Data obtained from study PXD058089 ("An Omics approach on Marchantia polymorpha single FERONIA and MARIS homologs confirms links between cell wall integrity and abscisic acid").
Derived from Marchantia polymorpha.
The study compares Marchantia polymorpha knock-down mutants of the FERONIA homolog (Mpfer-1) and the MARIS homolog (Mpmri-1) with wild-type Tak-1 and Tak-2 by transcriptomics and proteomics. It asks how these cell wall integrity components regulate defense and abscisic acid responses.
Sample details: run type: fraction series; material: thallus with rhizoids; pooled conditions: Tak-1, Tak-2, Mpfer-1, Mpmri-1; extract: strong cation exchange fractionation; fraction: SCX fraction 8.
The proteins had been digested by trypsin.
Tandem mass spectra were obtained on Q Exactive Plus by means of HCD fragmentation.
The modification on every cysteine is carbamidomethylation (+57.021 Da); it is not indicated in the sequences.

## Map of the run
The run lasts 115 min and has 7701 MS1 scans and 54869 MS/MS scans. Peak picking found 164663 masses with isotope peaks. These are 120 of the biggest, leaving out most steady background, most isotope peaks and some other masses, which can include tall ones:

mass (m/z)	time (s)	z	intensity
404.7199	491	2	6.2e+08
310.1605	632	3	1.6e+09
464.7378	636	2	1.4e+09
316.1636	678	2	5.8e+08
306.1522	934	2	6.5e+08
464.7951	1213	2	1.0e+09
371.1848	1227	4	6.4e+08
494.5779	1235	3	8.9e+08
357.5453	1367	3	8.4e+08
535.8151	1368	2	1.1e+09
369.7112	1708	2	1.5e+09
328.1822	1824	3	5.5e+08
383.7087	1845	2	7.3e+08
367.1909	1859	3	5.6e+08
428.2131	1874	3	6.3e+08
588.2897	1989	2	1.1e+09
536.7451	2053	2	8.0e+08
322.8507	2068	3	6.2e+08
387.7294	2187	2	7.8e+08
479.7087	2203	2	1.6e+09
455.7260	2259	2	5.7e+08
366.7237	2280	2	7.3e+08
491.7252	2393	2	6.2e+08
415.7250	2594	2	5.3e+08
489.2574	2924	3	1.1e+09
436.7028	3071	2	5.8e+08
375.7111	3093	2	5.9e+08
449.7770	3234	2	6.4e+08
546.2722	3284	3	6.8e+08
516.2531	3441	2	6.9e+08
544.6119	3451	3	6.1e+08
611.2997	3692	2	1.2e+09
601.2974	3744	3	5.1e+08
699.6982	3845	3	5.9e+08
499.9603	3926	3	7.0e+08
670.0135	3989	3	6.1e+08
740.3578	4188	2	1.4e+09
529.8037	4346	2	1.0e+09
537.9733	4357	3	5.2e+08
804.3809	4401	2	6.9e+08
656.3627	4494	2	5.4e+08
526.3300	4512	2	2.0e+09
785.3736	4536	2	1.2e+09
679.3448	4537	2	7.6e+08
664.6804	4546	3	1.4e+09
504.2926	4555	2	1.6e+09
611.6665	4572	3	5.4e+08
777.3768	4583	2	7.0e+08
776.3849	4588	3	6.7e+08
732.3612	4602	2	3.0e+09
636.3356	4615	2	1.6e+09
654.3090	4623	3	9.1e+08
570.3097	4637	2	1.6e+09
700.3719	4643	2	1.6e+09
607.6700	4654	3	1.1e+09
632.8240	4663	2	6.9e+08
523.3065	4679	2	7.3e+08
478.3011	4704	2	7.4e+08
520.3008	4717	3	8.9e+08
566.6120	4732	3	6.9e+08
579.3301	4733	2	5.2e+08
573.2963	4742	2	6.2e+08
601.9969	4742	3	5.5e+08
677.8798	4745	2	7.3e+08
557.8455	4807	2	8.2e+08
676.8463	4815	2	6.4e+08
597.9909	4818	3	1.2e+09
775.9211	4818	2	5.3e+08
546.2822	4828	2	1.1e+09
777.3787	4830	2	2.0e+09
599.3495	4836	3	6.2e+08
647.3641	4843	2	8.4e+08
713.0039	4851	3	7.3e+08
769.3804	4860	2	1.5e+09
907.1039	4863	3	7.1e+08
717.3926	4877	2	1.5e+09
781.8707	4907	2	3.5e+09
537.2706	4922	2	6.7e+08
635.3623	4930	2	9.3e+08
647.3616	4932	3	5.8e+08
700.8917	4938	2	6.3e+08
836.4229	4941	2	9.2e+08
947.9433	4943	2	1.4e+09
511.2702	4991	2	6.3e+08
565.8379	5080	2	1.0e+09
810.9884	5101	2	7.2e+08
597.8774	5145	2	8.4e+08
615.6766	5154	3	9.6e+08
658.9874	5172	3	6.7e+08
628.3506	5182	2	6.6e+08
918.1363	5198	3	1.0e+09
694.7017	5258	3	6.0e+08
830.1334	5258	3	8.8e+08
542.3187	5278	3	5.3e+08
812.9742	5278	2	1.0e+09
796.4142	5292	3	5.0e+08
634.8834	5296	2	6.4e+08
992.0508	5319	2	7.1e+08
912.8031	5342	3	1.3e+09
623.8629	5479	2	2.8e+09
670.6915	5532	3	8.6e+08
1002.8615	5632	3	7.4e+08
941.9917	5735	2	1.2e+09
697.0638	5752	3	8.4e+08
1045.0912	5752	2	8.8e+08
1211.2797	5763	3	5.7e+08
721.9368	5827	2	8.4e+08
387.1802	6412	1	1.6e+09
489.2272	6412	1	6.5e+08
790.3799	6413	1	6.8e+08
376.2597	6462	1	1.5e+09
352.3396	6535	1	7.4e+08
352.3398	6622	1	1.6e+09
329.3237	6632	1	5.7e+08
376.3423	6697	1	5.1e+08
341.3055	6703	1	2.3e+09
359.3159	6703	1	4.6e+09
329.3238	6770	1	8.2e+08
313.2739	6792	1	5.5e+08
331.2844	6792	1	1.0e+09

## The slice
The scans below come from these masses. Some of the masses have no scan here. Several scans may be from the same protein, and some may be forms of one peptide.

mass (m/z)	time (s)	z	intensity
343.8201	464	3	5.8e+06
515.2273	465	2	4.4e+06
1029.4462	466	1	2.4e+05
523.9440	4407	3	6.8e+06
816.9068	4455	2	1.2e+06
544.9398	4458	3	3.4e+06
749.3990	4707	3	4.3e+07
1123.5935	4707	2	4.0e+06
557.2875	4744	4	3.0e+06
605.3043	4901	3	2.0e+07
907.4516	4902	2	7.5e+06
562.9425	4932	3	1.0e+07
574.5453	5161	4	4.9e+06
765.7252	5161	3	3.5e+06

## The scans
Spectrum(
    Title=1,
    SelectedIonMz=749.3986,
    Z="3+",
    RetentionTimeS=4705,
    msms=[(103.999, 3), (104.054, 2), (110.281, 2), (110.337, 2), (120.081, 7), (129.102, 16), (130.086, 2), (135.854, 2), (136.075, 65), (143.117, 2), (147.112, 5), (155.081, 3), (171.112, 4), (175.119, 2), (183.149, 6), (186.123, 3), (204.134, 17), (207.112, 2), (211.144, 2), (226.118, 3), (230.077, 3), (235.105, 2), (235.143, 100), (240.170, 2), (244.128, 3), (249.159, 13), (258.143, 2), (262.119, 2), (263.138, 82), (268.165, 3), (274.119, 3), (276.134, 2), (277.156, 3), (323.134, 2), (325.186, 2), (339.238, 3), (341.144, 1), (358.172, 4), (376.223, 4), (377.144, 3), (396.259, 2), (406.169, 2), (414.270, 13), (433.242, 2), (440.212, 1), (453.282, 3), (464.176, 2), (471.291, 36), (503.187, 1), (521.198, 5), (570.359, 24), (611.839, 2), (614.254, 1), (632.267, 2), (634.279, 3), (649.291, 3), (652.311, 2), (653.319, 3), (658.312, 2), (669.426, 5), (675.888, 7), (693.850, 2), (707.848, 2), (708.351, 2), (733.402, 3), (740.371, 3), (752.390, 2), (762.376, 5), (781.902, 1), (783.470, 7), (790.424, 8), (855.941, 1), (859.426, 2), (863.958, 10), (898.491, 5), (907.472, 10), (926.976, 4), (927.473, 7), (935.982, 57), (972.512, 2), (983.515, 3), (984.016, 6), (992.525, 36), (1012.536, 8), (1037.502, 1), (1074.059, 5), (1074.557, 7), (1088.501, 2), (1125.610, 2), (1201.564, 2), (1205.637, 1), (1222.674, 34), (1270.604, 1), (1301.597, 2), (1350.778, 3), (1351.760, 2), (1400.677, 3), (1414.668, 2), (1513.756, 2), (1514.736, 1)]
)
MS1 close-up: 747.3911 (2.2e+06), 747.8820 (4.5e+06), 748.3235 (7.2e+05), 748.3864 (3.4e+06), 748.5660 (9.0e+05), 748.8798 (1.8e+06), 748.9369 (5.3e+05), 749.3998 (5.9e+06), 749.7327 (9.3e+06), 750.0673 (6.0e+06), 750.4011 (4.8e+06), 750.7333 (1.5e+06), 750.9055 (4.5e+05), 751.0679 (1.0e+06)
Peak assignments: 147.112 y(1) +K | 204.134 y(2) +G | 414.270 y(4) +PI | 471.291 y(5) +G | 570.359 y(6) +V | 669.426 y(7) +V | 783.470 y(8) +N | 898.491 y(9) +D | 1012.536 y(10) +N | 1222.674 y(12) +PI | 611.839 y(12)^2 | 1350.778 y(13) +K | 675.888 y(13)^2 | 733.402 y(14)^2 +D | 790.424 y(15)^2 +N | 863.958 y(16)^2 +F | 907.472 y(17)^2 +S | 935.982 y(18)^2 +G | 992.525 y(19)^2 +I | 1074.059 y(20)^2 +Y | 263.138 b(2) +VY | 376.223 b(3) +I | 433.242 b(4) +G | 129.102 y(1)-H2O | 130.086 y(1)-NH3 | 186.123 y(2)-H2O | 396.259 y(4)-H2O | 926.976 y(18)-H2O^2 | 927.473 y(18)-NH3^2 | 983.515 y(19)-H2O^2 | 984.016 y(19)-NH3^2 | 235.143 a(2) | 143.117 IG-CO internal | 155.081 GP internal | 171.112 IG internal | 183.149 PI-CO internal | 207.112 SF-CO internal | 211.144 PI internal | 230.077 ND internal | 235.105 SF internal | 244.128 DK internal | 258.143 IGS internal | 262.119 FN internal | 268.165 GPI internal | 325.186 PIN internal | 339.238 KPI internal | 358.172 NDK internal | 377.144 FND internal | 406.169 GSFN internal | 440.212 PIND internal | 453.282 KPIN internal | 464.176 SFND internal | 653.319 PINDNV internal | 120.081 imm F | 136.075 imm Y | 1074.557 y(20)^2 13C
Proposed peptides:
#1 VYIGSFNDKPINDNVVGPIGK	99%
Protein: Uncharacterized protein (Mp_4g16280, A0AAF6BAG4)

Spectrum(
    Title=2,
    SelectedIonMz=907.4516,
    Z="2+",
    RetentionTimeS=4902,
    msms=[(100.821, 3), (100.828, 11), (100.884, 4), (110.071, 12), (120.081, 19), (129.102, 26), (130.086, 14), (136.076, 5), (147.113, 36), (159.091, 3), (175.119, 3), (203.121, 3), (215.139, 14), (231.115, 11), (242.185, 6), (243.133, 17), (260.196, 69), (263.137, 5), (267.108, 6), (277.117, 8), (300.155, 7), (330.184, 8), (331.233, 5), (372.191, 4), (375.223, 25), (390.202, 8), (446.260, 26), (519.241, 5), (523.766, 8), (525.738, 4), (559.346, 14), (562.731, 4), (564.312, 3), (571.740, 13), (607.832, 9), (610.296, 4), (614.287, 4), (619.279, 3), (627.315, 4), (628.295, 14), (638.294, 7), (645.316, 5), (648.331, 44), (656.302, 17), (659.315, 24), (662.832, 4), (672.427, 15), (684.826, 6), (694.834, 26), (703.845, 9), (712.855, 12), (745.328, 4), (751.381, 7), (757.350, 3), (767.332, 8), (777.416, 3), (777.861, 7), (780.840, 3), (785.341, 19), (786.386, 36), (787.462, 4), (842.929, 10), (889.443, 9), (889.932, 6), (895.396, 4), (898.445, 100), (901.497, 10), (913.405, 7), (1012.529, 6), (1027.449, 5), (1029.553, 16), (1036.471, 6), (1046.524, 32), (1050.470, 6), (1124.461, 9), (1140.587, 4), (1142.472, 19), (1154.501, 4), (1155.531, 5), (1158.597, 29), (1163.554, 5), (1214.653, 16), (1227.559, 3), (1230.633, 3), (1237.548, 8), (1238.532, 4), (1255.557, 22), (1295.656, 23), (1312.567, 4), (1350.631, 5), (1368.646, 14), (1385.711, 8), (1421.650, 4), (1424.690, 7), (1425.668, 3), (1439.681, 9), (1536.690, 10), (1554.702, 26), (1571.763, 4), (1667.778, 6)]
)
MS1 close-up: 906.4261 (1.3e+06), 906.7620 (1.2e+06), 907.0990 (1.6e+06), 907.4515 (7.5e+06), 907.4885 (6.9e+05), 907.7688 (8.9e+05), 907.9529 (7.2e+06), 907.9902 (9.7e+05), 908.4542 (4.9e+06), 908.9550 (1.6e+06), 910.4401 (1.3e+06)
Peak assignments: 147.113 y(1) +K | 260.196 y(2) +L | 375.223 y(3) +D | 446.260 y(4) +A | 559.346 y(5) +L | 672.427 y(6) +L | 787.462 y(7) +D | 901.497 y(8) +N | 1029.553 y(9) +Q | 1158.597 y(10) +E | 1295.656 y(11) +H | 648.331 y(11)^2 | 1424.690 y(12) +E | 712.855 y(12)^2 | 1571.763 y(13) +F | 786.386 y(13)^2 | 842.929 y(14)^2 +L | 243.133 b(2) +EL | 390.202 b(3) +F | 519.241 b(4) +E | 656.302 b(5) +H | 785.341 b(6) +E | 913.405 b(7) +Q | 1027.449 b(8) +N | 1142.472 b(9) +D | 571.740 b(9)^2 | 1255.557 b(10) +L | 1368.646 b(11) +L | 684.826 b(11)^2 | 1439.681 b(12) +A | 1554.702 b(13) +D | 777.861 b(13)^2 | 1667.778 b(14) +L | 129.102 y(1)-H2O | 130.086 y(1)-NH3 | 242.185 y(2)-H2O | 1012.529 y(9)-NH3 | 1140.587 y(10)-H2O | 703.845 y(12)-H2O^2 | 372.191 b(3)-H2O | 638.294 b(5)-H2O | 767.332 b(6)-H2O | 895.396 b(7)-H2O | 1124.461 b(9)-H2O | 562.731 b(9)-H2O^2 | 1237.548 b(10)-H2O | 1238.532 b(10)-NH3 | 619.279 b(10)-H2O^2 | 1350.631 b(11)-H2O | 1536.690 b(13)-H2O | 215.139 a(2) | 757.350 a(6) | 1227.559 a(10) | 898.445 prec-H2O^2 | 267.108 EH internal | 277.117 FE internal | 300.155 LAD internal | 110.071 imm H | 120.081 imm F
Proposed peptides:
#1 ELFEHEQNDLLADLK	99%
Protein: Uncharacterized protein (Mp_4g16280, A0AAF6BAG4)

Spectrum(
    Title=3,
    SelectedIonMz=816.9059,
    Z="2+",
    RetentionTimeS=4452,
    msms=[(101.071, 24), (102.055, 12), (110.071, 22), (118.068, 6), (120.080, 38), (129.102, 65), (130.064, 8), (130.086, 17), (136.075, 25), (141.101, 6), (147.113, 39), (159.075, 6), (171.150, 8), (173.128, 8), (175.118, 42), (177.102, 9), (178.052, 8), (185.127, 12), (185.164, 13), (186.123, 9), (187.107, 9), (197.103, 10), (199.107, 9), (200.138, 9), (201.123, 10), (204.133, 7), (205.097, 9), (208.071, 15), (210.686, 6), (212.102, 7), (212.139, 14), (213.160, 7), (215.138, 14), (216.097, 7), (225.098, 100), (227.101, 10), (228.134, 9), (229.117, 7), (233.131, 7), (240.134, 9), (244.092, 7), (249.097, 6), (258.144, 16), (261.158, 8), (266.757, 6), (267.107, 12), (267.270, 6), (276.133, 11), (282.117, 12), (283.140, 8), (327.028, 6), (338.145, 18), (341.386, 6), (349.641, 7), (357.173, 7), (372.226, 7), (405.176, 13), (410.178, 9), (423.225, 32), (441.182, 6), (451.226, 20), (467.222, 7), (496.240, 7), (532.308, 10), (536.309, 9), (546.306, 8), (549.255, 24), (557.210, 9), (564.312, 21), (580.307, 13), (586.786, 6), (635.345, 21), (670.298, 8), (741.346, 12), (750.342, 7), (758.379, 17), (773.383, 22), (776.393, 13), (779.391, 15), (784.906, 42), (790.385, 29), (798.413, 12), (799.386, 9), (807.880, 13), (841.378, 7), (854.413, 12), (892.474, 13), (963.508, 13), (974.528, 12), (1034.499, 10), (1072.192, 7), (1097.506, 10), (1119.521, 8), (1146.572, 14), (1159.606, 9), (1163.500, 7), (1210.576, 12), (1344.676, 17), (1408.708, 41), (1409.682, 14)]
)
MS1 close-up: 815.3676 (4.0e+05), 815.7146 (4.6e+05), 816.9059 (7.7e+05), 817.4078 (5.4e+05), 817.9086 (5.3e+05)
Peak assignments: 147.113 y(1) +K | 423.225 y(3) +FE | 536.309 y(4) +I | 779.391 y(6) +NE | 892.474 y(7) +I | 963.508 y(8) +A | 1408.708 y(12) | 773.383 y(13)^2 +H | 225.098 b(2) +SH | 282.117 b(3) +G | 410.178 b(4) +Q | 557.210 b(5) +M(ox) | 670.298 b(6) +L | 741.346 b(7) +A | 854.413 b(8) +I | 1097.506 b(10) +NE | 549.255 b(10)^2 | 1210.576 b(11) +I | 129.102 y(1)-H2O | 130.086 y(1)-NH3 | 258.144 y(2)-H2O | 197.103 a(2) | 784.906 prec-CH4SO^2 | 357.173 INE internal | 101.071 imm Q | 102.055 imm E | 110.071 imm H | 120.080 imm F
Proposed peptides:
#1 SHGQM(ox)LAINEIFEK	99%
Protein: Large ribosomal subunit protein eL20 domain-containing protein (AXG93_773s1220, A0A176WAZ8)

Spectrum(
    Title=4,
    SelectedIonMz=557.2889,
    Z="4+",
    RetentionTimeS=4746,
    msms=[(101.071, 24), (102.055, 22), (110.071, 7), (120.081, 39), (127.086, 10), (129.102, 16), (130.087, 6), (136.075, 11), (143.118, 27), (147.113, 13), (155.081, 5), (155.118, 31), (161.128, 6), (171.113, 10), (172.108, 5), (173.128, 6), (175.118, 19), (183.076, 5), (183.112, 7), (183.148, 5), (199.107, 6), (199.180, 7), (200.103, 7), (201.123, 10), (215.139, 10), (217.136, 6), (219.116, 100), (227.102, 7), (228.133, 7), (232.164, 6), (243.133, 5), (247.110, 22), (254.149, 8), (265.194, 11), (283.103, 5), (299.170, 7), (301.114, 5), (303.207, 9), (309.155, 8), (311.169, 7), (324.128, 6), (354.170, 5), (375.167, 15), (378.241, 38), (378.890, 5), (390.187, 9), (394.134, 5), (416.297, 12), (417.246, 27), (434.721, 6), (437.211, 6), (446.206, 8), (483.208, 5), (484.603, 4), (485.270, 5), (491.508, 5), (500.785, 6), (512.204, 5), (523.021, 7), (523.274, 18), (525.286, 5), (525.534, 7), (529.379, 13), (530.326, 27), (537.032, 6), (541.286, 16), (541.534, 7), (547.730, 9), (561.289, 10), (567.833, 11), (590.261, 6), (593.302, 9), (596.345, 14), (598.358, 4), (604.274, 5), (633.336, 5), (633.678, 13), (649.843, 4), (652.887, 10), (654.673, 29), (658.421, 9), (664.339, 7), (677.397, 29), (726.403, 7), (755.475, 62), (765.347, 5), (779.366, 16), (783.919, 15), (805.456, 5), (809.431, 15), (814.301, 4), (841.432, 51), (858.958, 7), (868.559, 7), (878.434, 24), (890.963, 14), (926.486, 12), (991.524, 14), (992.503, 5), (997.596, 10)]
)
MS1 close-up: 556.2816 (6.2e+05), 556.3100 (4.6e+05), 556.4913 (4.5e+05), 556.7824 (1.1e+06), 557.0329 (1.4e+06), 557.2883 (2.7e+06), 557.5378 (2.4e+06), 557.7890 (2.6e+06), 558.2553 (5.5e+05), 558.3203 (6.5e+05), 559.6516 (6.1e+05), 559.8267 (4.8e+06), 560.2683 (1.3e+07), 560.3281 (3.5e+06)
Peak assignments: 175.118 y(1) +R | 416.297 y(3) +LK | 529.379 y(4) +L | 265.194 y(4)^2 | 658.421 y(5) +E | 755.475 y(6) +P | 378.241 y(6)^2 | 868.559 y(7) +I | 997.596 y(8) +E | 567.833 y(9)^2 +H | 378.890 y(9)^3 | 596.345 y(10)^2 +G | 652.887 y(11)^2 +L | 726.403 y(12)^2 +M(ox) | 484.603 y(12)^3 | 783.919 y(13)^2 +D | 841.432 y(14)^2 +D | 561.289 y(14)^3 | 890.963 y(15)^2 +V | 926.486 y(16)^2 +A | 247.110 b(2) +M(ox)V | 375.167 b(3) +Q | 446.206 b(4) +A | 809.431 y(14)-CH4SO^2 | 183.112 b(2)-CH4SO | 311.169 b(3)-CH4SO | 219.116 a(2) | 541.286 prec-CH4SO^4 | 299.170 VQA internal | 324.128 GHE internal | 437.211 LGHE internal | 101.071 imm Q | 102.055 imm E | 110.071 imm H | 541.534 prec-CH4SO^4 13C
Proposed peptides:
#1 M(ox)VQAVDDM(ox)LGHEIPELLKR	99%
Protein: Uncharacterized protein (Mp_4g16280, A0AAF6BAG4)

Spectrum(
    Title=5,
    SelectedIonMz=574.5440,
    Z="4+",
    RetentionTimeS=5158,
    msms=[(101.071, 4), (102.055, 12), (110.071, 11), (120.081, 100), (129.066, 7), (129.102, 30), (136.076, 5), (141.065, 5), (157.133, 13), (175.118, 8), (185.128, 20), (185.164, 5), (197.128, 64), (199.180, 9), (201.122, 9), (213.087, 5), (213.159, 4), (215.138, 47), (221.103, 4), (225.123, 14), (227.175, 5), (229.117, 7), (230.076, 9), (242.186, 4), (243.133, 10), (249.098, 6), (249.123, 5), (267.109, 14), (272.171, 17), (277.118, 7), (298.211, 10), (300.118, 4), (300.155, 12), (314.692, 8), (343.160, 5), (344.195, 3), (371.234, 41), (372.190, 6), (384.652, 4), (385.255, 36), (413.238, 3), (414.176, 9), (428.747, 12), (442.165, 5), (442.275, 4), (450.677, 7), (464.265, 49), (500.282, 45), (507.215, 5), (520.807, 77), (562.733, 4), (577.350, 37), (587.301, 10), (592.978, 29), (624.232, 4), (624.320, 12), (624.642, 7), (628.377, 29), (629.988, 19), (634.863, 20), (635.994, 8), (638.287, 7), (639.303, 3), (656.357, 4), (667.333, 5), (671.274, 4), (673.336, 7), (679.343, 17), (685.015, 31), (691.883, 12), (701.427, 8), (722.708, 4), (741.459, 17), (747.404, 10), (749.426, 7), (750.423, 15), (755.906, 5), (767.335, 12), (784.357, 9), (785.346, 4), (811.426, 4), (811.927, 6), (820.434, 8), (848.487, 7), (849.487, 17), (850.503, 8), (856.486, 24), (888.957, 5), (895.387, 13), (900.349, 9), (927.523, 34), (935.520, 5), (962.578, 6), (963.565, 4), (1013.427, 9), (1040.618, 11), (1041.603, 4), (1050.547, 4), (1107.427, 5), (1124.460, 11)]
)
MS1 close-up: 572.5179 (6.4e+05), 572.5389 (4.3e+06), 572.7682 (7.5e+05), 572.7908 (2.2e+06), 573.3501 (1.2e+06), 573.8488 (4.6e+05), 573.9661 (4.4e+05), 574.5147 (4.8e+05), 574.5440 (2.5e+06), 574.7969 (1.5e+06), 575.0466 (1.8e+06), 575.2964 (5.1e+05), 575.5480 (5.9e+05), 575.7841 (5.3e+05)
Relative to scan 2, the neutral mass is about 481.26 Da heavier. Recurring here: that scan's b(2) and b(6). Moved by the same mass, divided by the ion's charge: scan 2's y(1) to 628.377 (y(5) here), y(2) to 741.459 (y(6) here), y(3) to 856.486 (y(7) here), y(4) to 927.523 (y(8) here), y(11)^2 to 888.957 (y(15)^2 here).
Peak assignments: 175.118 y(1) +R | 272.171 y(2) +P | 385.255 y(3) +I | 500.282 y(4) +D | 628.377 y(5) +K | 314.692 y(5)^2 | 741.459 y(6) +L | 371.234 y(6)^2 | 856.486 y(7) +D | 428.747 y(7)^2 | 927.523 y(8) +A | 464.265 y(8)^2 | 520.807 y(9)^2 +L | 577.350 y(10)^2 +L | 634.863 y(11)^2 +D | 691.883 y(12)^2 +N | 755.906 y(13)^2 +Q | 820.434 y(14)^2 +E | 888.957 y(15)^2 +H | 592.978 y(15)^3 | 635.994 y(16)^3 +E | 685.015 y(17)^3 +F | 722.708 y(18)^3 +L | 243.133 b(2) +EL | 785.346 b(6) | 747.404 y(13)-NH3^2 | 811.426 y(14)-H2O^2 | 811.927 y(14)-NH3^2 | 225.123 b(2)-H2O | 372.190 b(3)-H2O | 638.287 b(5)-H2O | 767.335 b(6)-H2O | 895.387 b(7)-H2O | 1124.460 b(9)-H2O | 562.733 b(9)-H2O^2 | 102.055 a(1) | 215.138 a(2) | 157.133 LA-CO internal | 185.128 LA internal | 199.180 LL-CO internal | 201.122 DL-CO internal | 227.175 LL internal | 229.117 DL internal | 230.076 ND internal | 242.186 LK internal | 249.098 EH-H2O internal | 249.123 FE-CO internal | 267.109 EH internal | 277.118 FE internal | 298.211 LLA internal | 300.155 LAD internal | 343.160 NDL internal | 413.238 DLLA internal | 414.176 FEH internal | 101.071 imm Q | 110.071 imm H | 120.081 imm F
Proposed peptides:
#1 ELFEHEQNDLLADLKDIPR	99%
Protein: Uncharacterized protein (Mp_4g16280, A0AAF6BAG4)

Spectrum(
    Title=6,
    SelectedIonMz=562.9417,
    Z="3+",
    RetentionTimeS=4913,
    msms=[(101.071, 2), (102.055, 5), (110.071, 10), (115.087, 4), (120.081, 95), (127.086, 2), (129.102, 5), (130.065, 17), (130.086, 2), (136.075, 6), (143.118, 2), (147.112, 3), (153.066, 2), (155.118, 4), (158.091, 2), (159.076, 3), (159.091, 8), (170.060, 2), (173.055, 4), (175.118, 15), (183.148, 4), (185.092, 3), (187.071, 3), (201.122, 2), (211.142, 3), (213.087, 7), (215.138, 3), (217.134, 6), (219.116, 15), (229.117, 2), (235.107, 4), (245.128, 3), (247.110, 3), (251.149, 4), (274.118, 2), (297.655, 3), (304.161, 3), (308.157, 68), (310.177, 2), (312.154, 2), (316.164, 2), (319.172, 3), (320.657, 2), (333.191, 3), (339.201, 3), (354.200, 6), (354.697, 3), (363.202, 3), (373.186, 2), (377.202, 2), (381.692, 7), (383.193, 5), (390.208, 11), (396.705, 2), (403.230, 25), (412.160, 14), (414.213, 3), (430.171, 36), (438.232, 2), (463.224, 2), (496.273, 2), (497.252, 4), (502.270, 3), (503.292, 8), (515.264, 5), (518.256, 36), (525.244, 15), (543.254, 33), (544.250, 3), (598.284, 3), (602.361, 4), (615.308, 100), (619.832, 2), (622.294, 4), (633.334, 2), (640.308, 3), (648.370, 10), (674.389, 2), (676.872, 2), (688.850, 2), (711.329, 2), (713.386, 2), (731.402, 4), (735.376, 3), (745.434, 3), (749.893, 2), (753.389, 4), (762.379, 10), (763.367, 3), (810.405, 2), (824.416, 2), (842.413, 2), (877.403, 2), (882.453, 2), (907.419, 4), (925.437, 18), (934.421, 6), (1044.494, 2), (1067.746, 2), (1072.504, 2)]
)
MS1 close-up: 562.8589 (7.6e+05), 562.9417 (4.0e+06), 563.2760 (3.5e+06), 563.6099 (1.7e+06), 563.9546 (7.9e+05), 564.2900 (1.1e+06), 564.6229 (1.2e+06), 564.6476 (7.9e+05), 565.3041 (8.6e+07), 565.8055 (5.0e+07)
Peak assignments: 175.118 y(1) +R | 304.161 y(2) +E | 403.230 y(3) +V | 518.256 y(4) +D | 615.308 y(5) +P | 308.157 y(5)^2 | 762.379 y(6) +F | 381.692 y(6)^2 | 877.403 y(7) +D | 934.421 y(8) +G | 430.171 b(3) +EYH | 543.254 b(4) +L | 640.308 b(5) +P | 320.657 b(5)^2 | 753.389 b(6) +L | 377.202 b(6)^2 | 810.405 b(7) +G | 925.437 b(8) +D | 463.224 b(8)^2 | 1072.504 b(9) +F | 158.091 y(1)-NH3 | 598.284 y(5)-NH3 | 688.850 y(12)-H2O^2 | 412.160 b(3)-H2O | 525.244 b(4)-H2O | 622.294 b(5)-H2O | 735.376 b(6)-H2O | 396.705 b(7)-H2O^2 | 102.055 a(1) | 515.264 a(4) | 173.055 GD internal | 183.148 LP-CO internal | 185.092 PD-CO internal | 201.122 VE-CO internal | 211.142 LP internal | 213.087 PD internal | 217.134 FP-CO internal | 229.117 VE internal | 245.128 FP internal | 251.149 HL internal | 312.154 PDV internal | 383.193 PLGD internal | 414.213 YHL internal | 110.071 imm H | 120.081 imm F | 136.075 imm Y
Proposed peptides:
#1 EYHLPLGDFPDVER	99%
Protein: Uncharacterized protein (Mp_4g16280, A0AAF6BAG4)
Probable second peptide in the scan: ELENKDILEVIASGR (3+), giving 319.172 y(3) | 390.208 y(4) | 503.292 y(5) | 602.361 y(6) | 731.402 y(7)

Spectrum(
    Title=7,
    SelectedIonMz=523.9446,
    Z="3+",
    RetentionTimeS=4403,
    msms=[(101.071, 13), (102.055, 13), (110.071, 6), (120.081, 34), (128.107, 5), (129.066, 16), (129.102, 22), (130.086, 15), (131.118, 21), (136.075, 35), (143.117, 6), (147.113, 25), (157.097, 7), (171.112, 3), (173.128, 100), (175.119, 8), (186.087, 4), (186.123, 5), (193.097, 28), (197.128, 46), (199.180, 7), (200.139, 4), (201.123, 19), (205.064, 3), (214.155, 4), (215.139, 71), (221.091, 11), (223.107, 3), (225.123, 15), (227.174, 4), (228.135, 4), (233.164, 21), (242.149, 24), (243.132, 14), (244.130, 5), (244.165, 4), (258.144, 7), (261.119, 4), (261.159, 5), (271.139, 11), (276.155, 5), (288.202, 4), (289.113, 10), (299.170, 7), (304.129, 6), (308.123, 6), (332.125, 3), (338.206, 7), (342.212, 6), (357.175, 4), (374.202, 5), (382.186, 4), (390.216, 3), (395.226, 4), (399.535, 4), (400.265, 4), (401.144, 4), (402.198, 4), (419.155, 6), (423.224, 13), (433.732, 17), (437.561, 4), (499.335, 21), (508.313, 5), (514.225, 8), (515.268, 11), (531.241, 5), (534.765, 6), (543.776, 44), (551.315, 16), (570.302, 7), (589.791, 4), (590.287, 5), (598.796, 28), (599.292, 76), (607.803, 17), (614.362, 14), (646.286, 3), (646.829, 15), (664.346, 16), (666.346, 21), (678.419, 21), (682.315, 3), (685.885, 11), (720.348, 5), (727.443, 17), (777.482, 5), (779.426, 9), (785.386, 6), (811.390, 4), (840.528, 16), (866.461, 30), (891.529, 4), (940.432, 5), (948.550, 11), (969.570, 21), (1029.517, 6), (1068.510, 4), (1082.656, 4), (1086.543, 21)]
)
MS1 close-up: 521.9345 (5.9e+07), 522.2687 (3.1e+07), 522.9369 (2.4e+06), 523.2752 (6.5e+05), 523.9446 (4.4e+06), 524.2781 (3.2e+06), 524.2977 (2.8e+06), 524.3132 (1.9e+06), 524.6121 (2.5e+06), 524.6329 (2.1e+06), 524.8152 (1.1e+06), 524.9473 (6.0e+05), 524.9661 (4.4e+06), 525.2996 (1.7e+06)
Peak assignments: 147.113 y(1) +K | 276.155 y(2) +E | 423.224 y(3) +F | 551.315 y(4) +K | 666.346 y(5) +D | 779.426 y(6) +I | 390.216 y(6)^2 | 866.461 y(7) +S | 433.732 y(7)^2 | 1029.517 y(8) +Y | 515.268 y(8)^2 | 1086.543 y(9) +G | 543.776 y(9)^2 | 607.803 y(10)^2 +Q | 664.346 y(11)^2 +L | 243.132 b(2) +EI | 129.102 y(1)-H2O | 130.086 y(1)-NH3 | 258.144 y(2)-H2O | 534.765 y(9)-H2O^2 | 598.796 y(10)-H2O^2 | 599.292 y(10)-NH3^2 | 225.123 b(2)-H2O | 338.206 b(3)-H2O | 102.055 a(1) | 215.139 a(2) | 186.087 QG internal | 193.097 GY-CO internal | 199.180 IL-CO internal | 214.155 LQ-CO internal | 221.091 GY internal | 227.174 IL internal | 242.149 LQ internal | 244.130 DK internal | 299.170 LQG internal | 308.123 GYS internal | 101.071 imm Q | 120.081 imm F | 136.075 imm Y
Proposed peptides:
#1 EILQGYSIDKFEK	99%
Protein: Uncharacterized protein (Mp_4g16280, A0AAF6BAG4)
Probable second peptide in the scan: SISSNIEIIDVRPK (3+), giving 201.123 b(2) | 244.165 y(2) | 400.265 y(3) | 499.335 y(4) | 614.362 y(5) | 727.443 y(6) | 840.528 y(7) | 969.570 y(8) | 1082.656 y(9)

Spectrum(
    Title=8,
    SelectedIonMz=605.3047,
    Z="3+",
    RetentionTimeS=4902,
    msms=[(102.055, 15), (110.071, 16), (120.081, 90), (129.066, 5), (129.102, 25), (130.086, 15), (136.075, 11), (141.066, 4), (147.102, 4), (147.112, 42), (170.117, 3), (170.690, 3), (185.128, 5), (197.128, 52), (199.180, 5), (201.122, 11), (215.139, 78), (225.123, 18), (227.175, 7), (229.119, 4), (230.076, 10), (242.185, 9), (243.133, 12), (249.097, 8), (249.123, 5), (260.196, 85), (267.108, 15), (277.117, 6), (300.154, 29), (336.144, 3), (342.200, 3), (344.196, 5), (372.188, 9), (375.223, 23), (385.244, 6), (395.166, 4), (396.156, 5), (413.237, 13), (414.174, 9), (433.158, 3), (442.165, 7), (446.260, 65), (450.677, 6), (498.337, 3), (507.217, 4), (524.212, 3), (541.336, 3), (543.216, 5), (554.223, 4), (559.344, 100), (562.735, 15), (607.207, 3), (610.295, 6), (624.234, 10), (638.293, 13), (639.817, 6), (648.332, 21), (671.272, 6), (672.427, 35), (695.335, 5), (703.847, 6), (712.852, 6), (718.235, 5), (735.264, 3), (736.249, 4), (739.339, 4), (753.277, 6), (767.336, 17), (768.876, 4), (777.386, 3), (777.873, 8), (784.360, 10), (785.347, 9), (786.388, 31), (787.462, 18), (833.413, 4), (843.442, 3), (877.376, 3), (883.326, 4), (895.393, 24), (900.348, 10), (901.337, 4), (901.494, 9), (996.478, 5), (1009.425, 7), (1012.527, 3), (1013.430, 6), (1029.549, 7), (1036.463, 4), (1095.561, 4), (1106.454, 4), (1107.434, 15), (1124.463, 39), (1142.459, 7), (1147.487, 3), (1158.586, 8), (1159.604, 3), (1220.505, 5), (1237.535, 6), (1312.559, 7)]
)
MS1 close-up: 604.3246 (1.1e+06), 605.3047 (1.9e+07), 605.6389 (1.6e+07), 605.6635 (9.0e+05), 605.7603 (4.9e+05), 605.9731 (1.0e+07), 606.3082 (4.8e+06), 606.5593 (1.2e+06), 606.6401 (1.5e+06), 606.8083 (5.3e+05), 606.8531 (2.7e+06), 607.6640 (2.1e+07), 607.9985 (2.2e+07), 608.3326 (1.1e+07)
Same neutral mass as scan 2, in a different charge state and at about the same time. The peaks in common include that scan's y(6), y(7), y(8), y(9), y(10), y(11)^2, y(12)^2 and y(13)^2.
Peak assignments: 147.112 y(1) +K | 260.196 y(2) +L | 375.223 y(3) +D | 446.260 y(4) +A | 559.344 y(5) +L | 672.427 y(6) +L | 787.462 y(7) +D | 901.494 y(8) +N | 1029.549 y(9) +Q | 1158.586 y(10) +E | 648.332 y(11)^2 +H | 712.852 y(12)^2 +E | 786.388 y(13)^2 +F | 243.133 b(2) +EL | 785.347 b(6) | 129.102 y(1)-H2O | 130.086 y(1)-NH3 | 242.185 y(2)-H2O | 541.336 y(5)-H2O | 1012.527 y(9)-NH3 | 639.817 y(11)-NH3^2 | 703.847 y(12)-H2O^2 | 777.386 y(13)-H2O^2 | 777.873 y(13)-NH3^2 | 225.123 b(2)-H2O | 372.188 b(3)-H2O | 638.293 b(5)-H2O | 767.336 b(6)-H2O | 895.393 b(7)-H2O | 1009.425 b(8)-H2O | 1124.463 b(9)-H2O | 562.735 b(9)-H2O^2 | 1237.535 b(10)-H2O | 102.055 a(1) | 215.139 a(2) | 185.128 LA internal | 199.180 LL-CO internal | 201.122 DL-CO internal | 227.175 LL internal | 229.119 DL internal | 230.076 ND internal | 249.097 EH-H2O internal | 249.123 FE-CO internal | 267.108 EH internal | 277.117 FE internal | 300.154 LAD internal | 342.200 DLL internal | 395.166 HEQ internal | 413.237 DLLA internal | 414.174 FEH internal | 524.212 EHEQ internal | 543.216 FEHE internal | 110.071 imm H | 120.081 imm F
Proposed peptides:
#1 ELFEHEQNDLLADLK	99%
Protein: Uncharacterized protein (Mp_4g16280, A0AAF6BAG4)

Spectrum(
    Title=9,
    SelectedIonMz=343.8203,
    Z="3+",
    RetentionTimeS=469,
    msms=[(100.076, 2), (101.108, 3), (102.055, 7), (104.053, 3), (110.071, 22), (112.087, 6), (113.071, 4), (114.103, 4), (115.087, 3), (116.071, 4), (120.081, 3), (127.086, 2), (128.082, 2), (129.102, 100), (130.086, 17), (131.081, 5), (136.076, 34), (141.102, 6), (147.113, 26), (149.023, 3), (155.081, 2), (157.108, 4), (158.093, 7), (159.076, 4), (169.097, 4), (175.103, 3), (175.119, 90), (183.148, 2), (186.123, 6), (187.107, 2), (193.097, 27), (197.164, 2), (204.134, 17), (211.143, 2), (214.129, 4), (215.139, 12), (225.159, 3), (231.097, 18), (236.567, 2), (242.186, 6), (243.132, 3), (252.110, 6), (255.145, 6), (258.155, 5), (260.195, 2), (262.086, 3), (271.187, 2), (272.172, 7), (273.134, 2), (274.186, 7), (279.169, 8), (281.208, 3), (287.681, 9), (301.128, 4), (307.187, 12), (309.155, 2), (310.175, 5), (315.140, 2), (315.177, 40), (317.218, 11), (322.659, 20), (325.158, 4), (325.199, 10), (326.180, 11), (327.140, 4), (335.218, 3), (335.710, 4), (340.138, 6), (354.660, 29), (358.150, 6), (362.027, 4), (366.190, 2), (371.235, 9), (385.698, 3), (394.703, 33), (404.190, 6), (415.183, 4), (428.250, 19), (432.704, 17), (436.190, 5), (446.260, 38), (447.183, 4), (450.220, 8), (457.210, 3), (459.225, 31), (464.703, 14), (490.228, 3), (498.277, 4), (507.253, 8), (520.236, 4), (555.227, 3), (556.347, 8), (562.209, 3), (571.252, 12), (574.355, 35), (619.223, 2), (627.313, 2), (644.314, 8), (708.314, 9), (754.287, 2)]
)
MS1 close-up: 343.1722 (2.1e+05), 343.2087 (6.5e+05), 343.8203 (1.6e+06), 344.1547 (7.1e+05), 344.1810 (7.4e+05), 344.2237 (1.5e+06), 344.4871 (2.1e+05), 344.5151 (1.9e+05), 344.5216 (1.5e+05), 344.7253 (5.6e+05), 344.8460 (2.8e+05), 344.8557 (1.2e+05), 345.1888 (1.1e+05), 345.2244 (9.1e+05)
Peak assignments: 147.113 y(1) +K | 310.175 y(2) +Y | 457.210 y(3) +M(ox) | 571.252 y(4) +N | 708.314 y(5) +H | 354.660 y(5)^2 | 436.190 y(6)^2 +Y | 464.703 y(7)^2 +G | 159.076 b(2) +TG | 129.102 y(1)-H2O | 130.086 y(1)-NH3 | 507.253 y(4)-CH4SO | 644.314 y(5)-CH4SO | 322.659 y(5)-CH4SO^2 | 404.190 y(6)-CH4SO^2 | 432.704 y(7)-CH4SO^2 | 555.227 b(5)-H2O | 131.081 a(2) | 101.108 imm K | 104.053 imm M | 110.071 imm H | 136.076 imm Y
Proposed peptides:
#1 TGYHNM(ox)YK	99%
Protein: Large ribosomal subunit protein eL20 domain-containing protein (AXG93_773s1220, A0A176WAZ8)

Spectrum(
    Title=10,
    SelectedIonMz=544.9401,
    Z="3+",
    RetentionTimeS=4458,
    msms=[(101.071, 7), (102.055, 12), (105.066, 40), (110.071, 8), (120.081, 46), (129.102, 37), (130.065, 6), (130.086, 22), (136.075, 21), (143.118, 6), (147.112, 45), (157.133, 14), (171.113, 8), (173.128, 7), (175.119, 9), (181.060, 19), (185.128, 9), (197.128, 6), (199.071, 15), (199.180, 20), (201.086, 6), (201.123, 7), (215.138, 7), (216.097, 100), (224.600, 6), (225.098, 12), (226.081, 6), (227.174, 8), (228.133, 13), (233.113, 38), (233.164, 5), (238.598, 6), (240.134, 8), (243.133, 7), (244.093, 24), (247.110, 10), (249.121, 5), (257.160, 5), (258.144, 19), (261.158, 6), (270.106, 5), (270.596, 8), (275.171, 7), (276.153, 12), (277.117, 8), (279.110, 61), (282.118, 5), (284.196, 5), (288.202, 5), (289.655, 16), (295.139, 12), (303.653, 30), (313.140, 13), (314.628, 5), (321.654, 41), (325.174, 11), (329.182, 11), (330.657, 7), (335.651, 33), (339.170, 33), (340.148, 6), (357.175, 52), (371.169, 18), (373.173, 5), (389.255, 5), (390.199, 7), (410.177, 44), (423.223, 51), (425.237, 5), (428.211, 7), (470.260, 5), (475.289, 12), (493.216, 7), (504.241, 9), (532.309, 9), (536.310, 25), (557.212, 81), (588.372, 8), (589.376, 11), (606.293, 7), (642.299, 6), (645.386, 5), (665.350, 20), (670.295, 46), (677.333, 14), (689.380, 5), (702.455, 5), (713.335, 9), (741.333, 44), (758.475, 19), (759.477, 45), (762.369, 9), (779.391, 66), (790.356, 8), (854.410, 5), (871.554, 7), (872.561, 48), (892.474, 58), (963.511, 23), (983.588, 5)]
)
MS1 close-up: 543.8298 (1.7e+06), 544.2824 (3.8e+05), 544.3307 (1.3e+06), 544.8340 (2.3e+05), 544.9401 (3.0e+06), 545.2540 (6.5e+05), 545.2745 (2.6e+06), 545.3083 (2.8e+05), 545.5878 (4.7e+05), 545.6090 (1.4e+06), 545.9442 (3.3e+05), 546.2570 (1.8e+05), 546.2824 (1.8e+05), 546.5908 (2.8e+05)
The same neutral mass as scan 3, in a different charge state and at about the same time. Shared peaks include scan 3's b(7), b(8), y(1), y(3), y(4), y(6), y(7) and y(8).
Peak assignments: 147.112 y(1) +K | 276.153 y(2) +E | 423.223 y(3) +F | 536.310 y(4) +I | 665.350 y(5) +E | 779.391 y(6) +N | 390.199 y(6)^2 | 892.474 y(7) +I | 963.511 y(8) +A | 225.098 b(2) +SH | 282.118 b(3) +G | 410.177 b(4) +Q | 557.212 b(5) +M(ox) | 279.110 b(5)^2 | 670.295 b(6) +L | 335.651 b(6)^2 | 741.333 b(7) +A | 371.169 b(7)^2 | 854.410 b(8) +I | 129.102 y(1)-H2O | 130.086 y(1)-NH3 | 258.144 y(2)-H2O | 762.369 y(6)-NH3 | 493.216 b(5)-CH4SO | 270.106 b(5)-H2O^2 | 270.596 b(5)-NH3^2 | 606.293 b(6)-CH4SO | 677.333 b(7)-CH4SO | 642.299 a(6) | 713.335 a(7) | 157.133 LA-CO internal | 185.128 LA internal | 215.138 EI-CO internal | 216.097 NE-CO internal | 226.081 NE-H2O internal | 228.133 IN internal | 233.164 IF-CO internal | 243.133 EI internal | 244.093 NE internal | 249.121 FE-CO internal | 261.158 IF internal | 277.117 FE internal | 357.175 INE internal | 428.211 AINE internal | 470.260 INEI internal | 504.241 NEIF internal | 101.071 imm Q | 102.055 imm E | 110.071 imm H | 120.081 imm F
Proposed peptides:
#1 SHGQM(ox)LAINEIFEK	99%
Protein: Large ribosomal subunit protein eL20 domain-containing protein (AXG93_773s1220, A0A176WAZ8)

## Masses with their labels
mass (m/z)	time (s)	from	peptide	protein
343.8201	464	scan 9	TGYHNM(ox)YK	Large ribosomal subunit protein eL20 domain-containing protein (A0A176WAZ8)
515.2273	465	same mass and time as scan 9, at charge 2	TGYHNM(ox)YK	Large ribosomal subunit protein eL20 domain-containing protein (A0A176WAZ8)
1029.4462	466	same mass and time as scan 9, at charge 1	TGYHNM(ox)YK	Large ribosomal subunit protein eL20 domain-containing protein (A0A176WAZ8)
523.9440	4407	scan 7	EILQGYSIDKFEK	Uncharacterized protein (A0AAF6BAG4)
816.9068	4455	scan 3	SHGQM(ox)LAINEIFEK	Large ribosomal subunit protein eL20 domain-containing protein (A0A176WAZ8)
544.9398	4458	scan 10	SHGQM(ox)LAINEIFEK	Large ribosomal subunit protein eL20 domain-containing protein (A0A176WAZ8)
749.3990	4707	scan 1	VYIGSFNDKPINDNVVGPIGK	Uncharacterized protein (A0AAF6BAG4)
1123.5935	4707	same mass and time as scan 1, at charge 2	VYIGSFNDKPINDNVVGPIGK	Uncharacterized protein (A0AAF6BAG4)
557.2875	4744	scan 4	M(ox)VQAVDDM(ox)LGHEIPELLKR	Uncharacterized protein (A0AAF6BAG4)
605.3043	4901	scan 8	ELFEHEQNDLLADLK	Uncharacterized protein (A0AAF6BAG4)
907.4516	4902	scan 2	ELFEHEQNDLLADLK	Uncharacterized protein (A0AAF6BAG4)
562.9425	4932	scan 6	EYHLPLGDFPDVER	Uncharacterized protein (A0AAF6BAG4)
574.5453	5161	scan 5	ELFEHEQNDLLADLKDIPR	Uncharacterized protein (A0AAF6BAG4)
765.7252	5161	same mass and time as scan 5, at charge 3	ELFEHEQNDLLADLKDIPR	Uncharacterized protein (A0AAF6BAG4)

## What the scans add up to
- Scans 1, 2, 4, 5, 6, 7 and 8: 6 peptides of Uncharacterized protein (Mp_4g16280, A0AAF6BAG4). These scans cover residues 391-430, 488-501, 504-516 and 521-539 of its 545 residues.
- Scans 3, 9 and 10: 2 peptides of Large ribosomal subunit protein eL20 domain-containing protein (AXG93_773s1220, A0A176WAZ8). These scans cover residues 100-113 and 131-138 of its 222 residues.